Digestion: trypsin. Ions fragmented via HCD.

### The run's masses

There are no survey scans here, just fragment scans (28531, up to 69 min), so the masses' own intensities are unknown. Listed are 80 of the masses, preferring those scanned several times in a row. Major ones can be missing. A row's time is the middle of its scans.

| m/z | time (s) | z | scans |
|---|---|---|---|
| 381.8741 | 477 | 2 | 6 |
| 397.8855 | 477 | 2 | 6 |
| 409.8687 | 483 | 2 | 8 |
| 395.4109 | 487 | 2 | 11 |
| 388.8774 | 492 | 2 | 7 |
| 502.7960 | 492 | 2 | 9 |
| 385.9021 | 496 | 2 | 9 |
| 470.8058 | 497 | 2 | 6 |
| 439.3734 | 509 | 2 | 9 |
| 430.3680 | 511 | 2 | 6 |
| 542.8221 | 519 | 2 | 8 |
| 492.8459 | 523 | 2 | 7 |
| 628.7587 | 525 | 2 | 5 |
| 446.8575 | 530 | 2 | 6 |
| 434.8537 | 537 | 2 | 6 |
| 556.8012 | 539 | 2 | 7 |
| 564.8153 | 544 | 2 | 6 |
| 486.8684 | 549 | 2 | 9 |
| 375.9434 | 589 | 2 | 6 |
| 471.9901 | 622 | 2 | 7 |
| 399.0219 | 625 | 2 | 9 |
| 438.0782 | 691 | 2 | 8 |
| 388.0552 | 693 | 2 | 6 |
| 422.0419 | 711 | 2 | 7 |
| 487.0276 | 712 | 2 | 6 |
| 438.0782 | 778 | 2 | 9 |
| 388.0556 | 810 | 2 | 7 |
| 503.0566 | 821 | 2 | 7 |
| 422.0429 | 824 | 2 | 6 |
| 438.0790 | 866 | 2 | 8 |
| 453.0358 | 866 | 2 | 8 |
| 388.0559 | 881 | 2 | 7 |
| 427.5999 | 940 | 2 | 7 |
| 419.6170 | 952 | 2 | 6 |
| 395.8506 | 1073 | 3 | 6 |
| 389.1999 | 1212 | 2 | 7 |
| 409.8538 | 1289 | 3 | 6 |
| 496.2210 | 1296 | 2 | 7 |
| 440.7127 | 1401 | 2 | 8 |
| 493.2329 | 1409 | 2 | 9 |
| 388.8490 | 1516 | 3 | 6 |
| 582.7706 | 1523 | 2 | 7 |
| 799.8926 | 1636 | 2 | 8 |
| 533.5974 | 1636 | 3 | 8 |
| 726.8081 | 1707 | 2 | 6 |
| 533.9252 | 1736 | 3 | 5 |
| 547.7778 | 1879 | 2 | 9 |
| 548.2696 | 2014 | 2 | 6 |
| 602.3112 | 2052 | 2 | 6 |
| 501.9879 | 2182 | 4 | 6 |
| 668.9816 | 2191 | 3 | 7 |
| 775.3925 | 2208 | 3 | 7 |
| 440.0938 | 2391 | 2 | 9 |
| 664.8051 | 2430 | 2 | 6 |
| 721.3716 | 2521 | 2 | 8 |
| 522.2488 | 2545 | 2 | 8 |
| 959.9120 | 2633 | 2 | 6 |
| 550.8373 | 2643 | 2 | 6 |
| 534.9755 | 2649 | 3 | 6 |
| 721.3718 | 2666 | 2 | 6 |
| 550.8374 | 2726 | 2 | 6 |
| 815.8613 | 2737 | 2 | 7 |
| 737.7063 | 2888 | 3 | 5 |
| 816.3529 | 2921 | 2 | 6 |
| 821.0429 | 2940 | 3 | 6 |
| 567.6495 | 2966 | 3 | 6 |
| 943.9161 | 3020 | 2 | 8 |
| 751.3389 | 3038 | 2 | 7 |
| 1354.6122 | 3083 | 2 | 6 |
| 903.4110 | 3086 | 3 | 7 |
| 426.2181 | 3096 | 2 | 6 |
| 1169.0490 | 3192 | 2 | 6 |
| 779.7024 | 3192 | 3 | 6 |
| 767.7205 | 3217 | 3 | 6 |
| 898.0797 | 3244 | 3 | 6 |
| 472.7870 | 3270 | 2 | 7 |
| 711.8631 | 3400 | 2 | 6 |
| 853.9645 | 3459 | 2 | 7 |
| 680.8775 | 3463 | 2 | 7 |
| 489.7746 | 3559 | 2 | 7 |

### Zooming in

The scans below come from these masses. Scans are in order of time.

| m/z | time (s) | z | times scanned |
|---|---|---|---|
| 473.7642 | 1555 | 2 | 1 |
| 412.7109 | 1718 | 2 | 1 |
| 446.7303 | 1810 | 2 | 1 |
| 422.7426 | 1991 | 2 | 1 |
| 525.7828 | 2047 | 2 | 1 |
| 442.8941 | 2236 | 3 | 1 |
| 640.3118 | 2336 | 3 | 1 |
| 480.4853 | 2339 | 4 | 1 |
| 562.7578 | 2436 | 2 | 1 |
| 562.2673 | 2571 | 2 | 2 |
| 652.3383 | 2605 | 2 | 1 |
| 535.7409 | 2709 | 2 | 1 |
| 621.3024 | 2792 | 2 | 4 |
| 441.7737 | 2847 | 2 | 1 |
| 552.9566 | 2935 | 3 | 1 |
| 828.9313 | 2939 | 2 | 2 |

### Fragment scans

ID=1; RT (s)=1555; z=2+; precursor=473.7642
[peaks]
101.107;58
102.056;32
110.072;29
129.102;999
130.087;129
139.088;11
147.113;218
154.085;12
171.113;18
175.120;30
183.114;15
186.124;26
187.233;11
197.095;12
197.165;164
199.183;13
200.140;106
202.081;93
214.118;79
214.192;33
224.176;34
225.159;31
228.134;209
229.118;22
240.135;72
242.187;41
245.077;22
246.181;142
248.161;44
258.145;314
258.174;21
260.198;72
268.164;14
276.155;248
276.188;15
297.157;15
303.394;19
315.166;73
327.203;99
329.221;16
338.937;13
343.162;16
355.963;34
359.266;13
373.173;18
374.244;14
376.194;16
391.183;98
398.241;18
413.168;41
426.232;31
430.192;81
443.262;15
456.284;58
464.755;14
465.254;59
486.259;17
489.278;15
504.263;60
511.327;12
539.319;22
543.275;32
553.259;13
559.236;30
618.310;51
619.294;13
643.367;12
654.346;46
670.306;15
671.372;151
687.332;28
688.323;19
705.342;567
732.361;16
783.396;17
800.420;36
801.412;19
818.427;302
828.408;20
Peptide matches: {"KISNLDEK": "99%"}
Marked peaks:
129.10  y1-H2O
705.34  y6
258.15  y2-H2O
818.43  y7
276.16  y2
147.11  y1
228.13  internal NL
671.37  b6
130.09  y1-NH3
200.14  internal NL-CO
391.18  y3
202.08  internal SN
430.19  internal SNLD
315.17  internal ISN
504.26  y4
465.25  precursor-NH3++
101.11  a1
618.31  y5
654.35  b6-NH3
242.19  b2
800.42  b7
224.18  b2-H2O
214.19  a2
102.06  imm(E)
225.16  b2-NH3
426.23  b4-NH3
687.33  y6-H2O
229.12  internal LD
539.32  b5-NH3
245.08  internal DE
373.17  y3-H2O
486.26  y4-H2O
783.40  b7-NH3
343.16  internal NLD
329.22  b3
443.26  b4
297.16  internal ISN-H2O
464.76  precursor-H2O++

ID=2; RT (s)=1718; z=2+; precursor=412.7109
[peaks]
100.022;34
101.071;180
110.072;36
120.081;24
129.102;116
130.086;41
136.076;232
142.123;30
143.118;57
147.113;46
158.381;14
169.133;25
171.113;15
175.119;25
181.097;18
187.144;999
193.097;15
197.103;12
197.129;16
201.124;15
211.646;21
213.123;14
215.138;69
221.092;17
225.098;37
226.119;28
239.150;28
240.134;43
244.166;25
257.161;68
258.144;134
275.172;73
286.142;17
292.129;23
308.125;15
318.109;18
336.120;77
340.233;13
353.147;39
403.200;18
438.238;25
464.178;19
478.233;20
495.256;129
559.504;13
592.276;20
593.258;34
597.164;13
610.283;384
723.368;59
Peptide matches: {"TLDGYQK": "99%"}
Marked peaks:
187.14  a2
610.28  y5
136.08  imm(Y)
101.07  imm(Q)
258.14  y2-NH3
495.26  y4
129.10  y1-H2O
336.12  internal DGY
275.17  y2
215.14  b2
257.16  y2-H2O
723.37  y6
147.11  y1
130.09  y1-NH3
593.26  y5-NH3
438.24  y3
292.13  internal YQ
478.23  y4-NH3
592.28  y5-H2O
464.18  internal DGYQ
286.14  internal LDG
221.09  internal GY
197.13  b2-H2O
193.10  internal GY-CO

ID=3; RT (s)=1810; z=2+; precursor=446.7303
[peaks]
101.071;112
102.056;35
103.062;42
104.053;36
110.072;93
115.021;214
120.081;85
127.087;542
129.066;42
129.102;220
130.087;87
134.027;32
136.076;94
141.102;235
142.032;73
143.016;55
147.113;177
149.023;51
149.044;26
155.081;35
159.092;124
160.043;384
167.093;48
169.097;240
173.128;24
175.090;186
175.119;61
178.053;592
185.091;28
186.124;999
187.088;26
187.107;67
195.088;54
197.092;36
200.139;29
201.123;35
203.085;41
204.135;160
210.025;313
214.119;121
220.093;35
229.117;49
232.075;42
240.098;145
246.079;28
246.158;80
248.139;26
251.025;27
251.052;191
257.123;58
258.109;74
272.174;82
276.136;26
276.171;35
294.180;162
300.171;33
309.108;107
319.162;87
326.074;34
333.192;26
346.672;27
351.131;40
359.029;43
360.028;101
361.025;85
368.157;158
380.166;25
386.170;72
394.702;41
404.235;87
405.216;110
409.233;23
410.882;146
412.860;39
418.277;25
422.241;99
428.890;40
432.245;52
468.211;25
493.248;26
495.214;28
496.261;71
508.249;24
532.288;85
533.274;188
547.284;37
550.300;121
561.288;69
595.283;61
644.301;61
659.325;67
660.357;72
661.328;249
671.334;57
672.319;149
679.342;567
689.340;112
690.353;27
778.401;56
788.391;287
Peptide matches: {"NVEQQFK": "98%"}
Marked peaks:
186.12  a2
679.34  y5
661.33  y5-H2O
129.10  y1-H2O
533.27  y4-NH3
147.11  y1
294.18  y2
368.16  internal EQQ-H2O
214.12  b2
550.30  y4
101.07  imm(Q)
405.22  y3-NH3
422.24  y3
130.09  y1-NH3
532.29  y4-H2O
120.08  imm(F)
386.17  internal EQQ
197.09  b2-NH3
102.06  imm(E)
276.17  y2-H2O

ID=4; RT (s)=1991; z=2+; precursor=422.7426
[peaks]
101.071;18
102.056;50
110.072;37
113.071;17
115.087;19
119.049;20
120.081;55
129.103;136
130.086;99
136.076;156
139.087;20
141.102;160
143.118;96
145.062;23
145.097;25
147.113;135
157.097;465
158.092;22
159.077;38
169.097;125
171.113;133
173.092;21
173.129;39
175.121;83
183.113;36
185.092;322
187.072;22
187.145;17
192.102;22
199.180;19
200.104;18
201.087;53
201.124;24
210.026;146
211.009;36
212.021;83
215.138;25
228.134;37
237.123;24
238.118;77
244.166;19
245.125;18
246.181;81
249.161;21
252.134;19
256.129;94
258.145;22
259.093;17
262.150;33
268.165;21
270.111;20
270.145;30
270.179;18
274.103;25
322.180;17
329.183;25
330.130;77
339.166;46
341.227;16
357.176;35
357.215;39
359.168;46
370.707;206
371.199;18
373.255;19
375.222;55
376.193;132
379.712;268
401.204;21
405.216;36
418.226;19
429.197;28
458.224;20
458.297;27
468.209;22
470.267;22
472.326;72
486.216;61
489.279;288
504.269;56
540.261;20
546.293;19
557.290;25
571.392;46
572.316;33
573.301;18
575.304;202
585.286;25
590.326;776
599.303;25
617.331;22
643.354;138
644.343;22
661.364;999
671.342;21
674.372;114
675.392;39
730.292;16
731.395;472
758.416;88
Peptide matches: {"IGVAEEVK": "99%"}
Marked peaks:
731.40  y7
575.30  y5
129.10  y1-H2O
147.11  y1
171.11  b2
674.37  y6
130.09  y1-NH3
143.12  a2
246.18  y2
504.27  y4
375.22  y3
102.06  imm(E)
357.22  y3-H2O
557.29  y5-H2O
599.30  b6
470.27  b5
270.18  b3

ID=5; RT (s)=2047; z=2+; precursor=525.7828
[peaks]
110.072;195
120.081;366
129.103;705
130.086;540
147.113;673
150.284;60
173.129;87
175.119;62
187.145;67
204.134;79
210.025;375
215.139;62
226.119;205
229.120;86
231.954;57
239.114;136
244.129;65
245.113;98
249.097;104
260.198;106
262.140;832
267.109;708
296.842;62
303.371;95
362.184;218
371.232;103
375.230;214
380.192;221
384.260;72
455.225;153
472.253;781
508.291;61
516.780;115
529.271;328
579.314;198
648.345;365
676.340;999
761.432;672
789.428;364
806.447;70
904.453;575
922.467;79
Peptide matches: {"RLSN[Deamidated]GFIDK": "98%"}
Marked peaks:
676.34  b6
262.14  y2
472.25  b4
129.10  y1-H2O
147.11  y1
761.43  a7
904.45  b8
130.09  y1-NH3
120.08  imm(F)
648.35  a6
789.43  b7
529.27  b5
579.31  y5
455.23  b4-NH3
516.78  precursor-H2O++
245.11  y2-NH3
229.12  internal ID
244.13  y2-H2O

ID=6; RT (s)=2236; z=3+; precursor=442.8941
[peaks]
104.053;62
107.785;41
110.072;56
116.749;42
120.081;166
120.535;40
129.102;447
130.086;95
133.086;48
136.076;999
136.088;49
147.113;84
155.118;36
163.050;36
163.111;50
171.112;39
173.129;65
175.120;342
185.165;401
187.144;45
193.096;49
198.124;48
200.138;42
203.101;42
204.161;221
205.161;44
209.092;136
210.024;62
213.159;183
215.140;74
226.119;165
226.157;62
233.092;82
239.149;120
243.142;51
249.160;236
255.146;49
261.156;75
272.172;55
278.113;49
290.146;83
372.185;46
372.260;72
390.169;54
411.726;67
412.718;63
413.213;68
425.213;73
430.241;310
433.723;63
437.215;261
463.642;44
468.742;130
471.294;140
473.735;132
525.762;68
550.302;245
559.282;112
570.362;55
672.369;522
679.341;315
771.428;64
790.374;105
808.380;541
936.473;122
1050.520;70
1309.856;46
Peptide matches: {"LYNKEELFDR": "99%"}
Marked peaks:
136.08  imm(Y)
808.38  y6
175.12  y1
679.34  y5
437.22  y3
550.30  y4
249.16  a2
120.08  imm(F)
468.74  y7++
936.47  y7
790.37  y6-H2O
290.15  y2
1050.52  y8
525.76  y8++
278.11  internal YN
372.19  internal NKE

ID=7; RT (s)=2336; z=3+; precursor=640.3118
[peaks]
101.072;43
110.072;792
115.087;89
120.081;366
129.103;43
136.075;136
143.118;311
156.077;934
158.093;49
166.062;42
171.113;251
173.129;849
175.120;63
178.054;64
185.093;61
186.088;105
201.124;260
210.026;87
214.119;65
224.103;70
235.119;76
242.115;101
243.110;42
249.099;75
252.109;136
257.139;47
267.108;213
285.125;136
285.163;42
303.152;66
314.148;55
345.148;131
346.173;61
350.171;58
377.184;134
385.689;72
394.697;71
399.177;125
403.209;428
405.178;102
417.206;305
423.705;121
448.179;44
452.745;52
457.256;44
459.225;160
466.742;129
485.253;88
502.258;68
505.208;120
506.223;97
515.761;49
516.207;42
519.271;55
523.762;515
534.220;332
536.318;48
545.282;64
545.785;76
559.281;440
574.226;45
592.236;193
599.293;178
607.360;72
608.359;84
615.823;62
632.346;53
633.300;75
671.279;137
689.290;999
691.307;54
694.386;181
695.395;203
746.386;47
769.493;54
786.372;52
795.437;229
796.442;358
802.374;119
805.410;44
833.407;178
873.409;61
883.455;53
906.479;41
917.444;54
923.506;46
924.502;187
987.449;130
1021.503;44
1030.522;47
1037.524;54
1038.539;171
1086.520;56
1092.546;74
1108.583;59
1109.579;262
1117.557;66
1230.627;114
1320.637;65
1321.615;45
Peptide matches: {"SLFHNPHVNALPSGYEH": "99%"}
Marked peaks:
689.29  y6
156.08  y1
173.13  a2
110.07  imm(H)
523.76  b9++
559.28  b10++
120.08  imm(F)
534.22  internal PSGYE
417.21  b7++
201.12  b2
267.11  y2-H2O
592.24  y5
599.29  b5
833.41  b7
671.28  y6-H2O
252.11  internal HN
136.08  imm(Y)
345.15  y6++
987.45  y9
466.74  b8++
399.18  internal FHN
505.21  y4
802.37  y7
1230.63  b11
186.09  internal NA
405.18  internal PSGY
242.12  internal PSG
485.25  b4
235.12  internal PH
224.10  internal PSG-H2O
1117.56  b10
1320.64  y12
214.12  internal VN
615.82  b11++
185.09  internal PS
873.41  y8
1086.52  y10
519.27  internal PHVNA
786.37  y14++
158.09  internal NA-CO
574.23  y5-H2O
805.41  a7
457.26  a4
448.18  y3

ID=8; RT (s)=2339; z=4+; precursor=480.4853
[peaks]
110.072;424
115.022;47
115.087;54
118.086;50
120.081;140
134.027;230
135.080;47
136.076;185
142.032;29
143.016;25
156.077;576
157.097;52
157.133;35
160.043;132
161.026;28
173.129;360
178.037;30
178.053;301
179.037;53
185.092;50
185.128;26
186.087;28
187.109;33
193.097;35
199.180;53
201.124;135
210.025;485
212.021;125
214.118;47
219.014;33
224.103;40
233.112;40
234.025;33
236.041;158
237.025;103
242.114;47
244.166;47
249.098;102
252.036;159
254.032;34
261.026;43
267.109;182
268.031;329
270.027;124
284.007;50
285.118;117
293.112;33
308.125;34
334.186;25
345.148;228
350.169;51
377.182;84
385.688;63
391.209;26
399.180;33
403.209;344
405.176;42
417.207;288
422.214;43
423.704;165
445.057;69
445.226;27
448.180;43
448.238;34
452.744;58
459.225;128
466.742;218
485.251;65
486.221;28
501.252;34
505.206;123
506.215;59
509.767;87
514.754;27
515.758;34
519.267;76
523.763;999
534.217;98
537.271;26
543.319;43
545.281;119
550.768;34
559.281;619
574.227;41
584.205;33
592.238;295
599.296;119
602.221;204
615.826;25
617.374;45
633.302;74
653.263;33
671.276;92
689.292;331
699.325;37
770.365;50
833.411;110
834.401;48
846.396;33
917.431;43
The same neutral mass as scan 7, at another charge and at about the same time. Recurring here: that scan's b10++, b11++, y1, y3, y4, y5, y6 and y6++.
Peptide matches: {"SLFHNPHVNALPSGYEH": "99%"}
Marked peaks:
523.76  b9++
559.28  b10++
156.08  y1
110.07  imm(H)
173.13  a2
689.29  y6
592.24  y5
417.21  b7++
345.15  y6++
466.74  b8++
136.08  imm(Y)
267.11  y2-H2O
120.08  imm(F)
201.12  b2
505.21  y4
599.30  b5
285.12  y2
833.41  b7
534.22  internal PSGYE
671.28  y6-H2O
519.27  internal PHVNA
485.25  b4
157.10  internal PS-CO
185.09  internal PS
242.11  internal PSG
214.12  internal VN
422.21  internal HVNA
448.18  y3
405.18  internal PSGY
574.23  y5-H2O
224.10  internal PSG-H2O
157.13  internal AL-CO
308.13  internal SGY
550.77  b10-NH3++
293.11  internal YE
399.18  internal FHN
486.22  internal HNPH
186.09  internal NA
514.75  b9-H2O++
185.13  internal AL
615.83  b11++
334.19  internal PHV

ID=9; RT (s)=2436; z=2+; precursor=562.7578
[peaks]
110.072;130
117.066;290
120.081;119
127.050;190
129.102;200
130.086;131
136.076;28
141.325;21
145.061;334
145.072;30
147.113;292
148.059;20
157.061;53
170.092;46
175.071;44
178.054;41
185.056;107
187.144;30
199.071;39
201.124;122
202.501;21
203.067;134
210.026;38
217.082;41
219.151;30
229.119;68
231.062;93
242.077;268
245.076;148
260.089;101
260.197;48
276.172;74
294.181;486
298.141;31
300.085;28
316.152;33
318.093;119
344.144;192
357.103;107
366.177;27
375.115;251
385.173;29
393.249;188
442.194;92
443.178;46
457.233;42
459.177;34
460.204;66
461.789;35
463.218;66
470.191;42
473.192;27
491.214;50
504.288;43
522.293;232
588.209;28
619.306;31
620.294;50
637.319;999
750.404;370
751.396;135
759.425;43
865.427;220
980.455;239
Peptide matches: {"GSDDIN[Deamidated]EVFK": "99%"}
Marked peaks:
637.32  y5
294.18  y2
750.40  y6
145.06  b2
147.11  y1
117.07  a2
242.08  b3-H2O
375.12  b4
980.46  y8
522.29  y4
865.43  y7
129.10  y1-H2O
344.14  internal DDI
127.05  b2-H2O
393.25  y3
245.08  internal N[Deamidated]E
203.07  internal SD
130.09  y1-NH3
201.12  internal DI-CO
318.09  internal SDD
120.08  imm(F)
357.10  b4-H2O
185.06  internal SD-H2O
260.09  b3
231.06  internal DD
276.17  y2-H2O
229.12  internal DI
620.29  y5-NH3
491.21  internal N[Deamidated]EVF
175.07  internal SD-CO
457.23  internal IN[Deamidated]EV
470.19  b5-H2O
217.08  internal N[Deamidated]E-CO
619.31  y5-H2O
300.09  internal SDD-H2O

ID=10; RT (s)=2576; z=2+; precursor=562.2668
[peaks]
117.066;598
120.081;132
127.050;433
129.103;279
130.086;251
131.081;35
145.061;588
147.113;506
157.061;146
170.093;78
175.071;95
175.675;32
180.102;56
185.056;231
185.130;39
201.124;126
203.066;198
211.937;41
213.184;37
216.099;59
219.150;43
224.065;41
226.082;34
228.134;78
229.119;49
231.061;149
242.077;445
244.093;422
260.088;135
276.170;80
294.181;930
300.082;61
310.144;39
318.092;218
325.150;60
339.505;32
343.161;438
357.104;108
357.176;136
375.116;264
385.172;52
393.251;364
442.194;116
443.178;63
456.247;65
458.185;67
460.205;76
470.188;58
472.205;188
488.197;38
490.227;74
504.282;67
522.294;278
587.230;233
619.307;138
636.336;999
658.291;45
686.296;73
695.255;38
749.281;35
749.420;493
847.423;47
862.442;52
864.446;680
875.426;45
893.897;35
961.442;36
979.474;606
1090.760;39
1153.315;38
Relative to scan 9, this peptide measures about 0.98 Da lighter. The peaks in common include scan 9's b2, b3, b4, y1, y2, y3 and y4. Moved by the same mass: that scan's y5 to 636.34, y6 to 749.42, y7 to 864.45, y8 to 979.47.
Peptide matches: {"GSDDINEVFK": "99%"}
Marked peaks:
636.34  y5
294.18  y2
864.45  y7
979.47  y8
117.07  a2
145.06  b2
147.11  y1
749.42  y6
242.08  b3-H2O
343.16  internal DIN
127.05  b2-H2O
244.09  internal NE
393.25  y3
129.10  y1-H2O
522.29  y4
375.12  b4
130.09  y1-NH3
185.06  internal SD-H2O
318.09  internal SDD
203.07  internal SD
472.21  internal DINE
231.06  internal DD
619.31  y5-NH3
357.18  internal INE
260.09  b3
120.08  imm(F)
201.12  internal DI-CO
357.10  b4-H2O
175.07  internal SD-CO
276.17  y2-H2O
228.13  internal IN
460.21  a5
490.23  internal NEVF
504.28  y4-H2O
456.25  internal INEV
300.08  internal SDD-H2O
216.10  internal NE-CO
470.19  b5-H2O
229.12  internal DI
847.42  y7-NH3
488.20  b5
226.08  internal NE-H2O

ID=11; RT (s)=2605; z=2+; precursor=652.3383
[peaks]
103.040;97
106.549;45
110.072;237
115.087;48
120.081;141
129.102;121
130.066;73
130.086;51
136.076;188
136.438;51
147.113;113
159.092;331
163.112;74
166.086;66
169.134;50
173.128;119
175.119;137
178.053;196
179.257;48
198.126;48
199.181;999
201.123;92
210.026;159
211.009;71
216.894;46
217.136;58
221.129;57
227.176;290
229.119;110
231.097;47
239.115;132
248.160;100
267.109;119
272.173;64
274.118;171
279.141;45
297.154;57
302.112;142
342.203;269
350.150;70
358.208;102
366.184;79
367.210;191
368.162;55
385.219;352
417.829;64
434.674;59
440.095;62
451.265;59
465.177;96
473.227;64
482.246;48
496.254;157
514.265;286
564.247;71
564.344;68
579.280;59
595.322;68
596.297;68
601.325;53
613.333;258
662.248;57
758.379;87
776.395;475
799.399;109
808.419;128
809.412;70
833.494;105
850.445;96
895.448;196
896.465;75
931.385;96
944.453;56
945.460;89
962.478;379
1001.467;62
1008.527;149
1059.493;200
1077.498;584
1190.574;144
Peptide matches: {"ILDWYVEHTK": "99%"}
Marked peaks:
199.18  a2
1077.50  y8
776.40  y6
962.48  y7
385.22  y3
159.09  imm(W)
227.18  b2
514.27  y4
342.20  b3
613.33  y5
110.07  imm(H)
1059.49  y8-H2O
367.21  y3-H2O
136.08  imm(Y)
274.12  internal DW-CO
496.25  y4-H2O
1190.57  y9
302.11  internal DW
239.12  internal HT
129.10  y1-H2O
267.11  internal EH
147.11  y1
229.12  internal LD
248.16  y2
465.18  internal DWY
201.12  internal LD-CO
758.38  y6-H2O
564.25  internal DWYV
350.15  internal WY
596.30  y5-NH3
595.32  y5-H2O
473.23  y7-NH3++
579.28  b9++
944.45  y7-H2O
130.09  y1-NH3

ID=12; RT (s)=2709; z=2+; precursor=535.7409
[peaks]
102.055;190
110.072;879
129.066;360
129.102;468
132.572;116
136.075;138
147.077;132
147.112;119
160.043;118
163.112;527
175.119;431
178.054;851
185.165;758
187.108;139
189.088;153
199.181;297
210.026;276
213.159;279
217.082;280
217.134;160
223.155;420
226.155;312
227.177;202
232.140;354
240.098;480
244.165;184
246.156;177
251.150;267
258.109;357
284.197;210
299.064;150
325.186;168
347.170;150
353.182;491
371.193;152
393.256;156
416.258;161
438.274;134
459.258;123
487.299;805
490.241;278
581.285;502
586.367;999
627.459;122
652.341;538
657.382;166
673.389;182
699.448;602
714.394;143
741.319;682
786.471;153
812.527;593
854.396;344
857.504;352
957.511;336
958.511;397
Peptide matches: {"TDLC[Carbamidomethyl]GFMAR": "90%"}
Marked peaks:
741.32  y6
581.29  y5
175.12  y1
854.40  y7
217.08  b2
246.16  y2
189.09  a2

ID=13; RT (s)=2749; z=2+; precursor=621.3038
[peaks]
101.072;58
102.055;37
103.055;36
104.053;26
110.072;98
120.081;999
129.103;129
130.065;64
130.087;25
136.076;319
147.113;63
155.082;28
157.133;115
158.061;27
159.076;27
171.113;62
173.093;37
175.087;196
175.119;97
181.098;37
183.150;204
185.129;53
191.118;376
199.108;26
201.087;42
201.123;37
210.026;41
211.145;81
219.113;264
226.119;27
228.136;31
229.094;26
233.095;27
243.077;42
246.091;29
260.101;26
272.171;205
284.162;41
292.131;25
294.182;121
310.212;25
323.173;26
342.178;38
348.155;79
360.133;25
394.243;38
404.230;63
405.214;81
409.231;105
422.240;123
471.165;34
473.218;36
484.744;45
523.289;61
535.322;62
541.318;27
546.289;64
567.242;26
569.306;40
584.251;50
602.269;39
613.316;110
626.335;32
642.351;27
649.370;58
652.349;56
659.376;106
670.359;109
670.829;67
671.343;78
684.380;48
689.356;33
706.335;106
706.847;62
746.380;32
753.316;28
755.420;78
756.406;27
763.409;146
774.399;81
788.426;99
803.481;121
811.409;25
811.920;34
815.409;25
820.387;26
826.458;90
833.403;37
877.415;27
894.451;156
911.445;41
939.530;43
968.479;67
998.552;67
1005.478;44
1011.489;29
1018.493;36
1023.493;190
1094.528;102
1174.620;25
Peptide matches: {"FAEMNNLQFK": "99%"}
Marked peaks:
120.08  imm(F)
191.12  a2
219.11  b2
1023.49  y8
894.45  y7
763.41  y6
129.10  y1-H2O
422.24  y3
294.18  y2
1094.53  y9
405.21  y3-NH3
348.16  b3
147.11  y1
404.23  y3-H2O
535.32  y4
101.07  imm(Q)
649.37  y5
1005.48  y8-H2O
342.18  internal NNL
102.06  imm(E)
473.22  internal MNNL
746.38  y6-NH3
104.05  imm(M)
130.09  y1-NH3
360.13  internal MNN

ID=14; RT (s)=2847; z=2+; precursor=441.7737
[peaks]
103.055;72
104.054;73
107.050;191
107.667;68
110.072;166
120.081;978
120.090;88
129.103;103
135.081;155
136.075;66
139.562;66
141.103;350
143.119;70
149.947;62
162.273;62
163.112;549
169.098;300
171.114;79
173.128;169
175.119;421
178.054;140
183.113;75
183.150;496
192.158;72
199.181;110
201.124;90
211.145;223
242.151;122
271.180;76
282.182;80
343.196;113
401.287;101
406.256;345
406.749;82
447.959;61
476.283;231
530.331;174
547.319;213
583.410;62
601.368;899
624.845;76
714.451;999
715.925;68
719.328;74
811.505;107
Peptide matches: {"APLAELLR": "99%"}
Marked peaks:
714.45  y6
601.37  y5
183.15  internal PL-CO
175.12  y1
141.10  a2
406.26  y7++
169.10  b2
211.15  internal PL
530.33  y4
811.51  y7
401.29  y3
282.18  b3
271.18  y2-NH3

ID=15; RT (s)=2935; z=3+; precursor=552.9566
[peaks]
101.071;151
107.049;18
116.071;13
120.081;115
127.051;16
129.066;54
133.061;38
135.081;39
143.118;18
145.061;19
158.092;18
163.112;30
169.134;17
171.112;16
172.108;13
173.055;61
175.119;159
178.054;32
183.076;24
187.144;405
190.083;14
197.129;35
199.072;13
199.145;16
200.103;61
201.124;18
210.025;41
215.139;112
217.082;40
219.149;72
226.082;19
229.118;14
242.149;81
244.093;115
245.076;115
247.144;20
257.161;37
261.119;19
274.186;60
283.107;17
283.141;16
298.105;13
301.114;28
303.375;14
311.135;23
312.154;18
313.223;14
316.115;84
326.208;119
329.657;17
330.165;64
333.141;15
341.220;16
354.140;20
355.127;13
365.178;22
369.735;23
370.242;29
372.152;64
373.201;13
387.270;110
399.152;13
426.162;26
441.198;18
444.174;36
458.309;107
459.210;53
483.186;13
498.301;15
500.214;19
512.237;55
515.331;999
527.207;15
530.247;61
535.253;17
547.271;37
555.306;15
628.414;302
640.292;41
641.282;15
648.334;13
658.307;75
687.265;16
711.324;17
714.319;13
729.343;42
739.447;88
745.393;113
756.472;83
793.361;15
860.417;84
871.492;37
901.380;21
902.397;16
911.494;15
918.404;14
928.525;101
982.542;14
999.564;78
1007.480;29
Peptide matches: {"TLDEAQAGDQLGALVR": "99%"}
Marked peaks:
515.33  y5
187.14  a2
628.41  y6
175.12  y1
101.07  imm(Q)
244.09  internal DQ
245.08  internal DE
215.14  b2
387.27  y3
458.31  y4
928.53  y9
739.45  y7-NH3
316.12  internal DEA
756.47  y7
242.15  internal QL
999.56  y10
658.31  b6
330.17  b3
372.15  internal QAGD
530.25  b5
173.06  internal GD
200.10  internal AQ
274.19  y2
512.24  b5-H2O
129.07  internal AG
459.21  b4
729.34  b7
640.29  b6-H2O
217.08  internal DE-CO
257.16  y2-NH3
871.49  y8
444.17  internal DEAQ
197.13  b2-H2O
370.24  y3-NH3
301.11  internal GDQ
901.38  b9
145.06  internal GD-CO
441.20  b4-H2O
143.12  internal LG-CO
312.15  b3-H2O
158.09  y1-NH3
201.12  internal LD-CO
711.32  b7-H2O
171.11  internal LG
341.22  internal GALV
911.49  y9-NH3
641.28  b6-NH3
555.31  y11-H2O++
498.30  y5-NH3
229.12  internal LD
982.54  y10-NH3
298.11  internal DEA-H2O
172.11  internal AQ-CO

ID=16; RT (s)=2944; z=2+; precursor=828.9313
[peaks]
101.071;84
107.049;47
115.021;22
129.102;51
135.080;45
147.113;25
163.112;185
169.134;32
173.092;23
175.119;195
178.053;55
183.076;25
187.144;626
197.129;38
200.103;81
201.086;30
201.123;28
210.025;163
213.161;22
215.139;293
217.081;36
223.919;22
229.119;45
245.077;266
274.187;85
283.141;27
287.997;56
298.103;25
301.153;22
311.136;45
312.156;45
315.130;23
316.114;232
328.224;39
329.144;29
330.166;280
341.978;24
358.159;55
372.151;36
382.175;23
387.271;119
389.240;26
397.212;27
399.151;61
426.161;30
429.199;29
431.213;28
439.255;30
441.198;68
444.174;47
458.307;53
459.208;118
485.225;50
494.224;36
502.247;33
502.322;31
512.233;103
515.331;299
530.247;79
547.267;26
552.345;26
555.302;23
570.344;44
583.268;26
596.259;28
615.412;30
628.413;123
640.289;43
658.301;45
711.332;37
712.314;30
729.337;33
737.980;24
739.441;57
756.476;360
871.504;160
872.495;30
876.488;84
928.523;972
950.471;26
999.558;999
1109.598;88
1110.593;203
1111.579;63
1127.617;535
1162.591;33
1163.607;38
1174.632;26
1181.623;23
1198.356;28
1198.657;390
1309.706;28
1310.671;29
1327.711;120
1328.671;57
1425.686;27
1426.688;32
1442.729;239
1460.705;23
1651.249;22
The same neutral mass as scan 15, in a different charge state and at about the same time. The peaks in common include that scan's y3, y4, y5, y6, y7, y8, y9 and y10.
Peptide matches: {"TLDEAQAGDQLGALVR": "99%"}
Marked peaks:
999.56  y10
928.52  y9
187.14  a2
1127.62  y11
1198.66  y12
756.48  y7
515.33  y5
215.14  b2
330.17  b3
245.08  internal DE
1442.73  y14
316.11  internal DEA
1110.59  y11-NH3
175.12  y1
871.50  y8
628.41  y6
1327.71  y13
387.27  y3
459.21  b4
512.23  b5-H2O
1109.60  y11-H2O
274.19  y2
101.07  imm(Q)
200.10  internal AQ
530.25  b5
441.20  b4-H2O
739.44  y7-NH3
358.16  internal LDE
458.31  y4
444.17  internal DEAQ
229.12  internal LD
312.16  b3-H2O
311.14  internal EAQ-H2O
658.30  b6
640.29  b6-H2O
197.13  b2-H2O
711.33  b7-H2O
372.15  internal QAGD
217.08  internal DE-CO
729.34  b7
502.25  a5
1426.69  y14-NH3 M+1
201.09  internal EA
712.31  b7-NH3
329.14  internal EAQ
429.20  internal LDEA
1310.67  y13-NH3
431.21  a4
201.12  internal LD-CO
1425.69  y14-NH3
183.08  internal EA-H2O
298.10  internal DEA-H2O
173.09  internal EA-CO
1181.62  y12-NH3
555.30  y11-H2O++
213.16  internal LV

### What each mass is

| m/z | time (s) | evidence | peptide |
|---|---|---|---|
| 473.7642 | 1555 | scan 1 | KISNLDEK |
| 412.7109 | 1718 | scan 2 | TLDGYQK |
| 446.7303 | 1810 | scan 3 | NVEQQFK |
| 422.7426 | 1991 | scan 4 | IGVAEEVK |
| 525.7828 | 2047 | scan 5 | RLSN[Deamidated]GFIDK |
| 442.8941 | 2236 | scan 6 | LYNKEELFDR |
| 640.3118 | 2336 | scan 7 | SLFHNPHVNALPSGYEH |
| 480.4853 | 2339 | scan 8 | SLFHNPHVNALPSGYEH |
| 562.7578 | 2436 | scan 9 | GSDDIN[Deamidated]EVFK |
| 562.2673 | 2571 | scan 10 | GSDDINEVFK |
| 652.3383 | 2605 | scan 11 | ILDWYVEHTK |
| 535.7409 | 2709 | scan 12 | TDLC[Carbamidomethyl]GFMAR |
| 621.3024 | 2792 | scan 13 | FAEMNNLQFK |
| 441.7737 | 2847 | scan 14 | APLAELLR |
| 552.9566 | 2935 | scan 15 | TLDEAQAGDQLGALVR |
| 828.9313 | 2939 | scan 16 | TLDEAQAGDQLGALVR |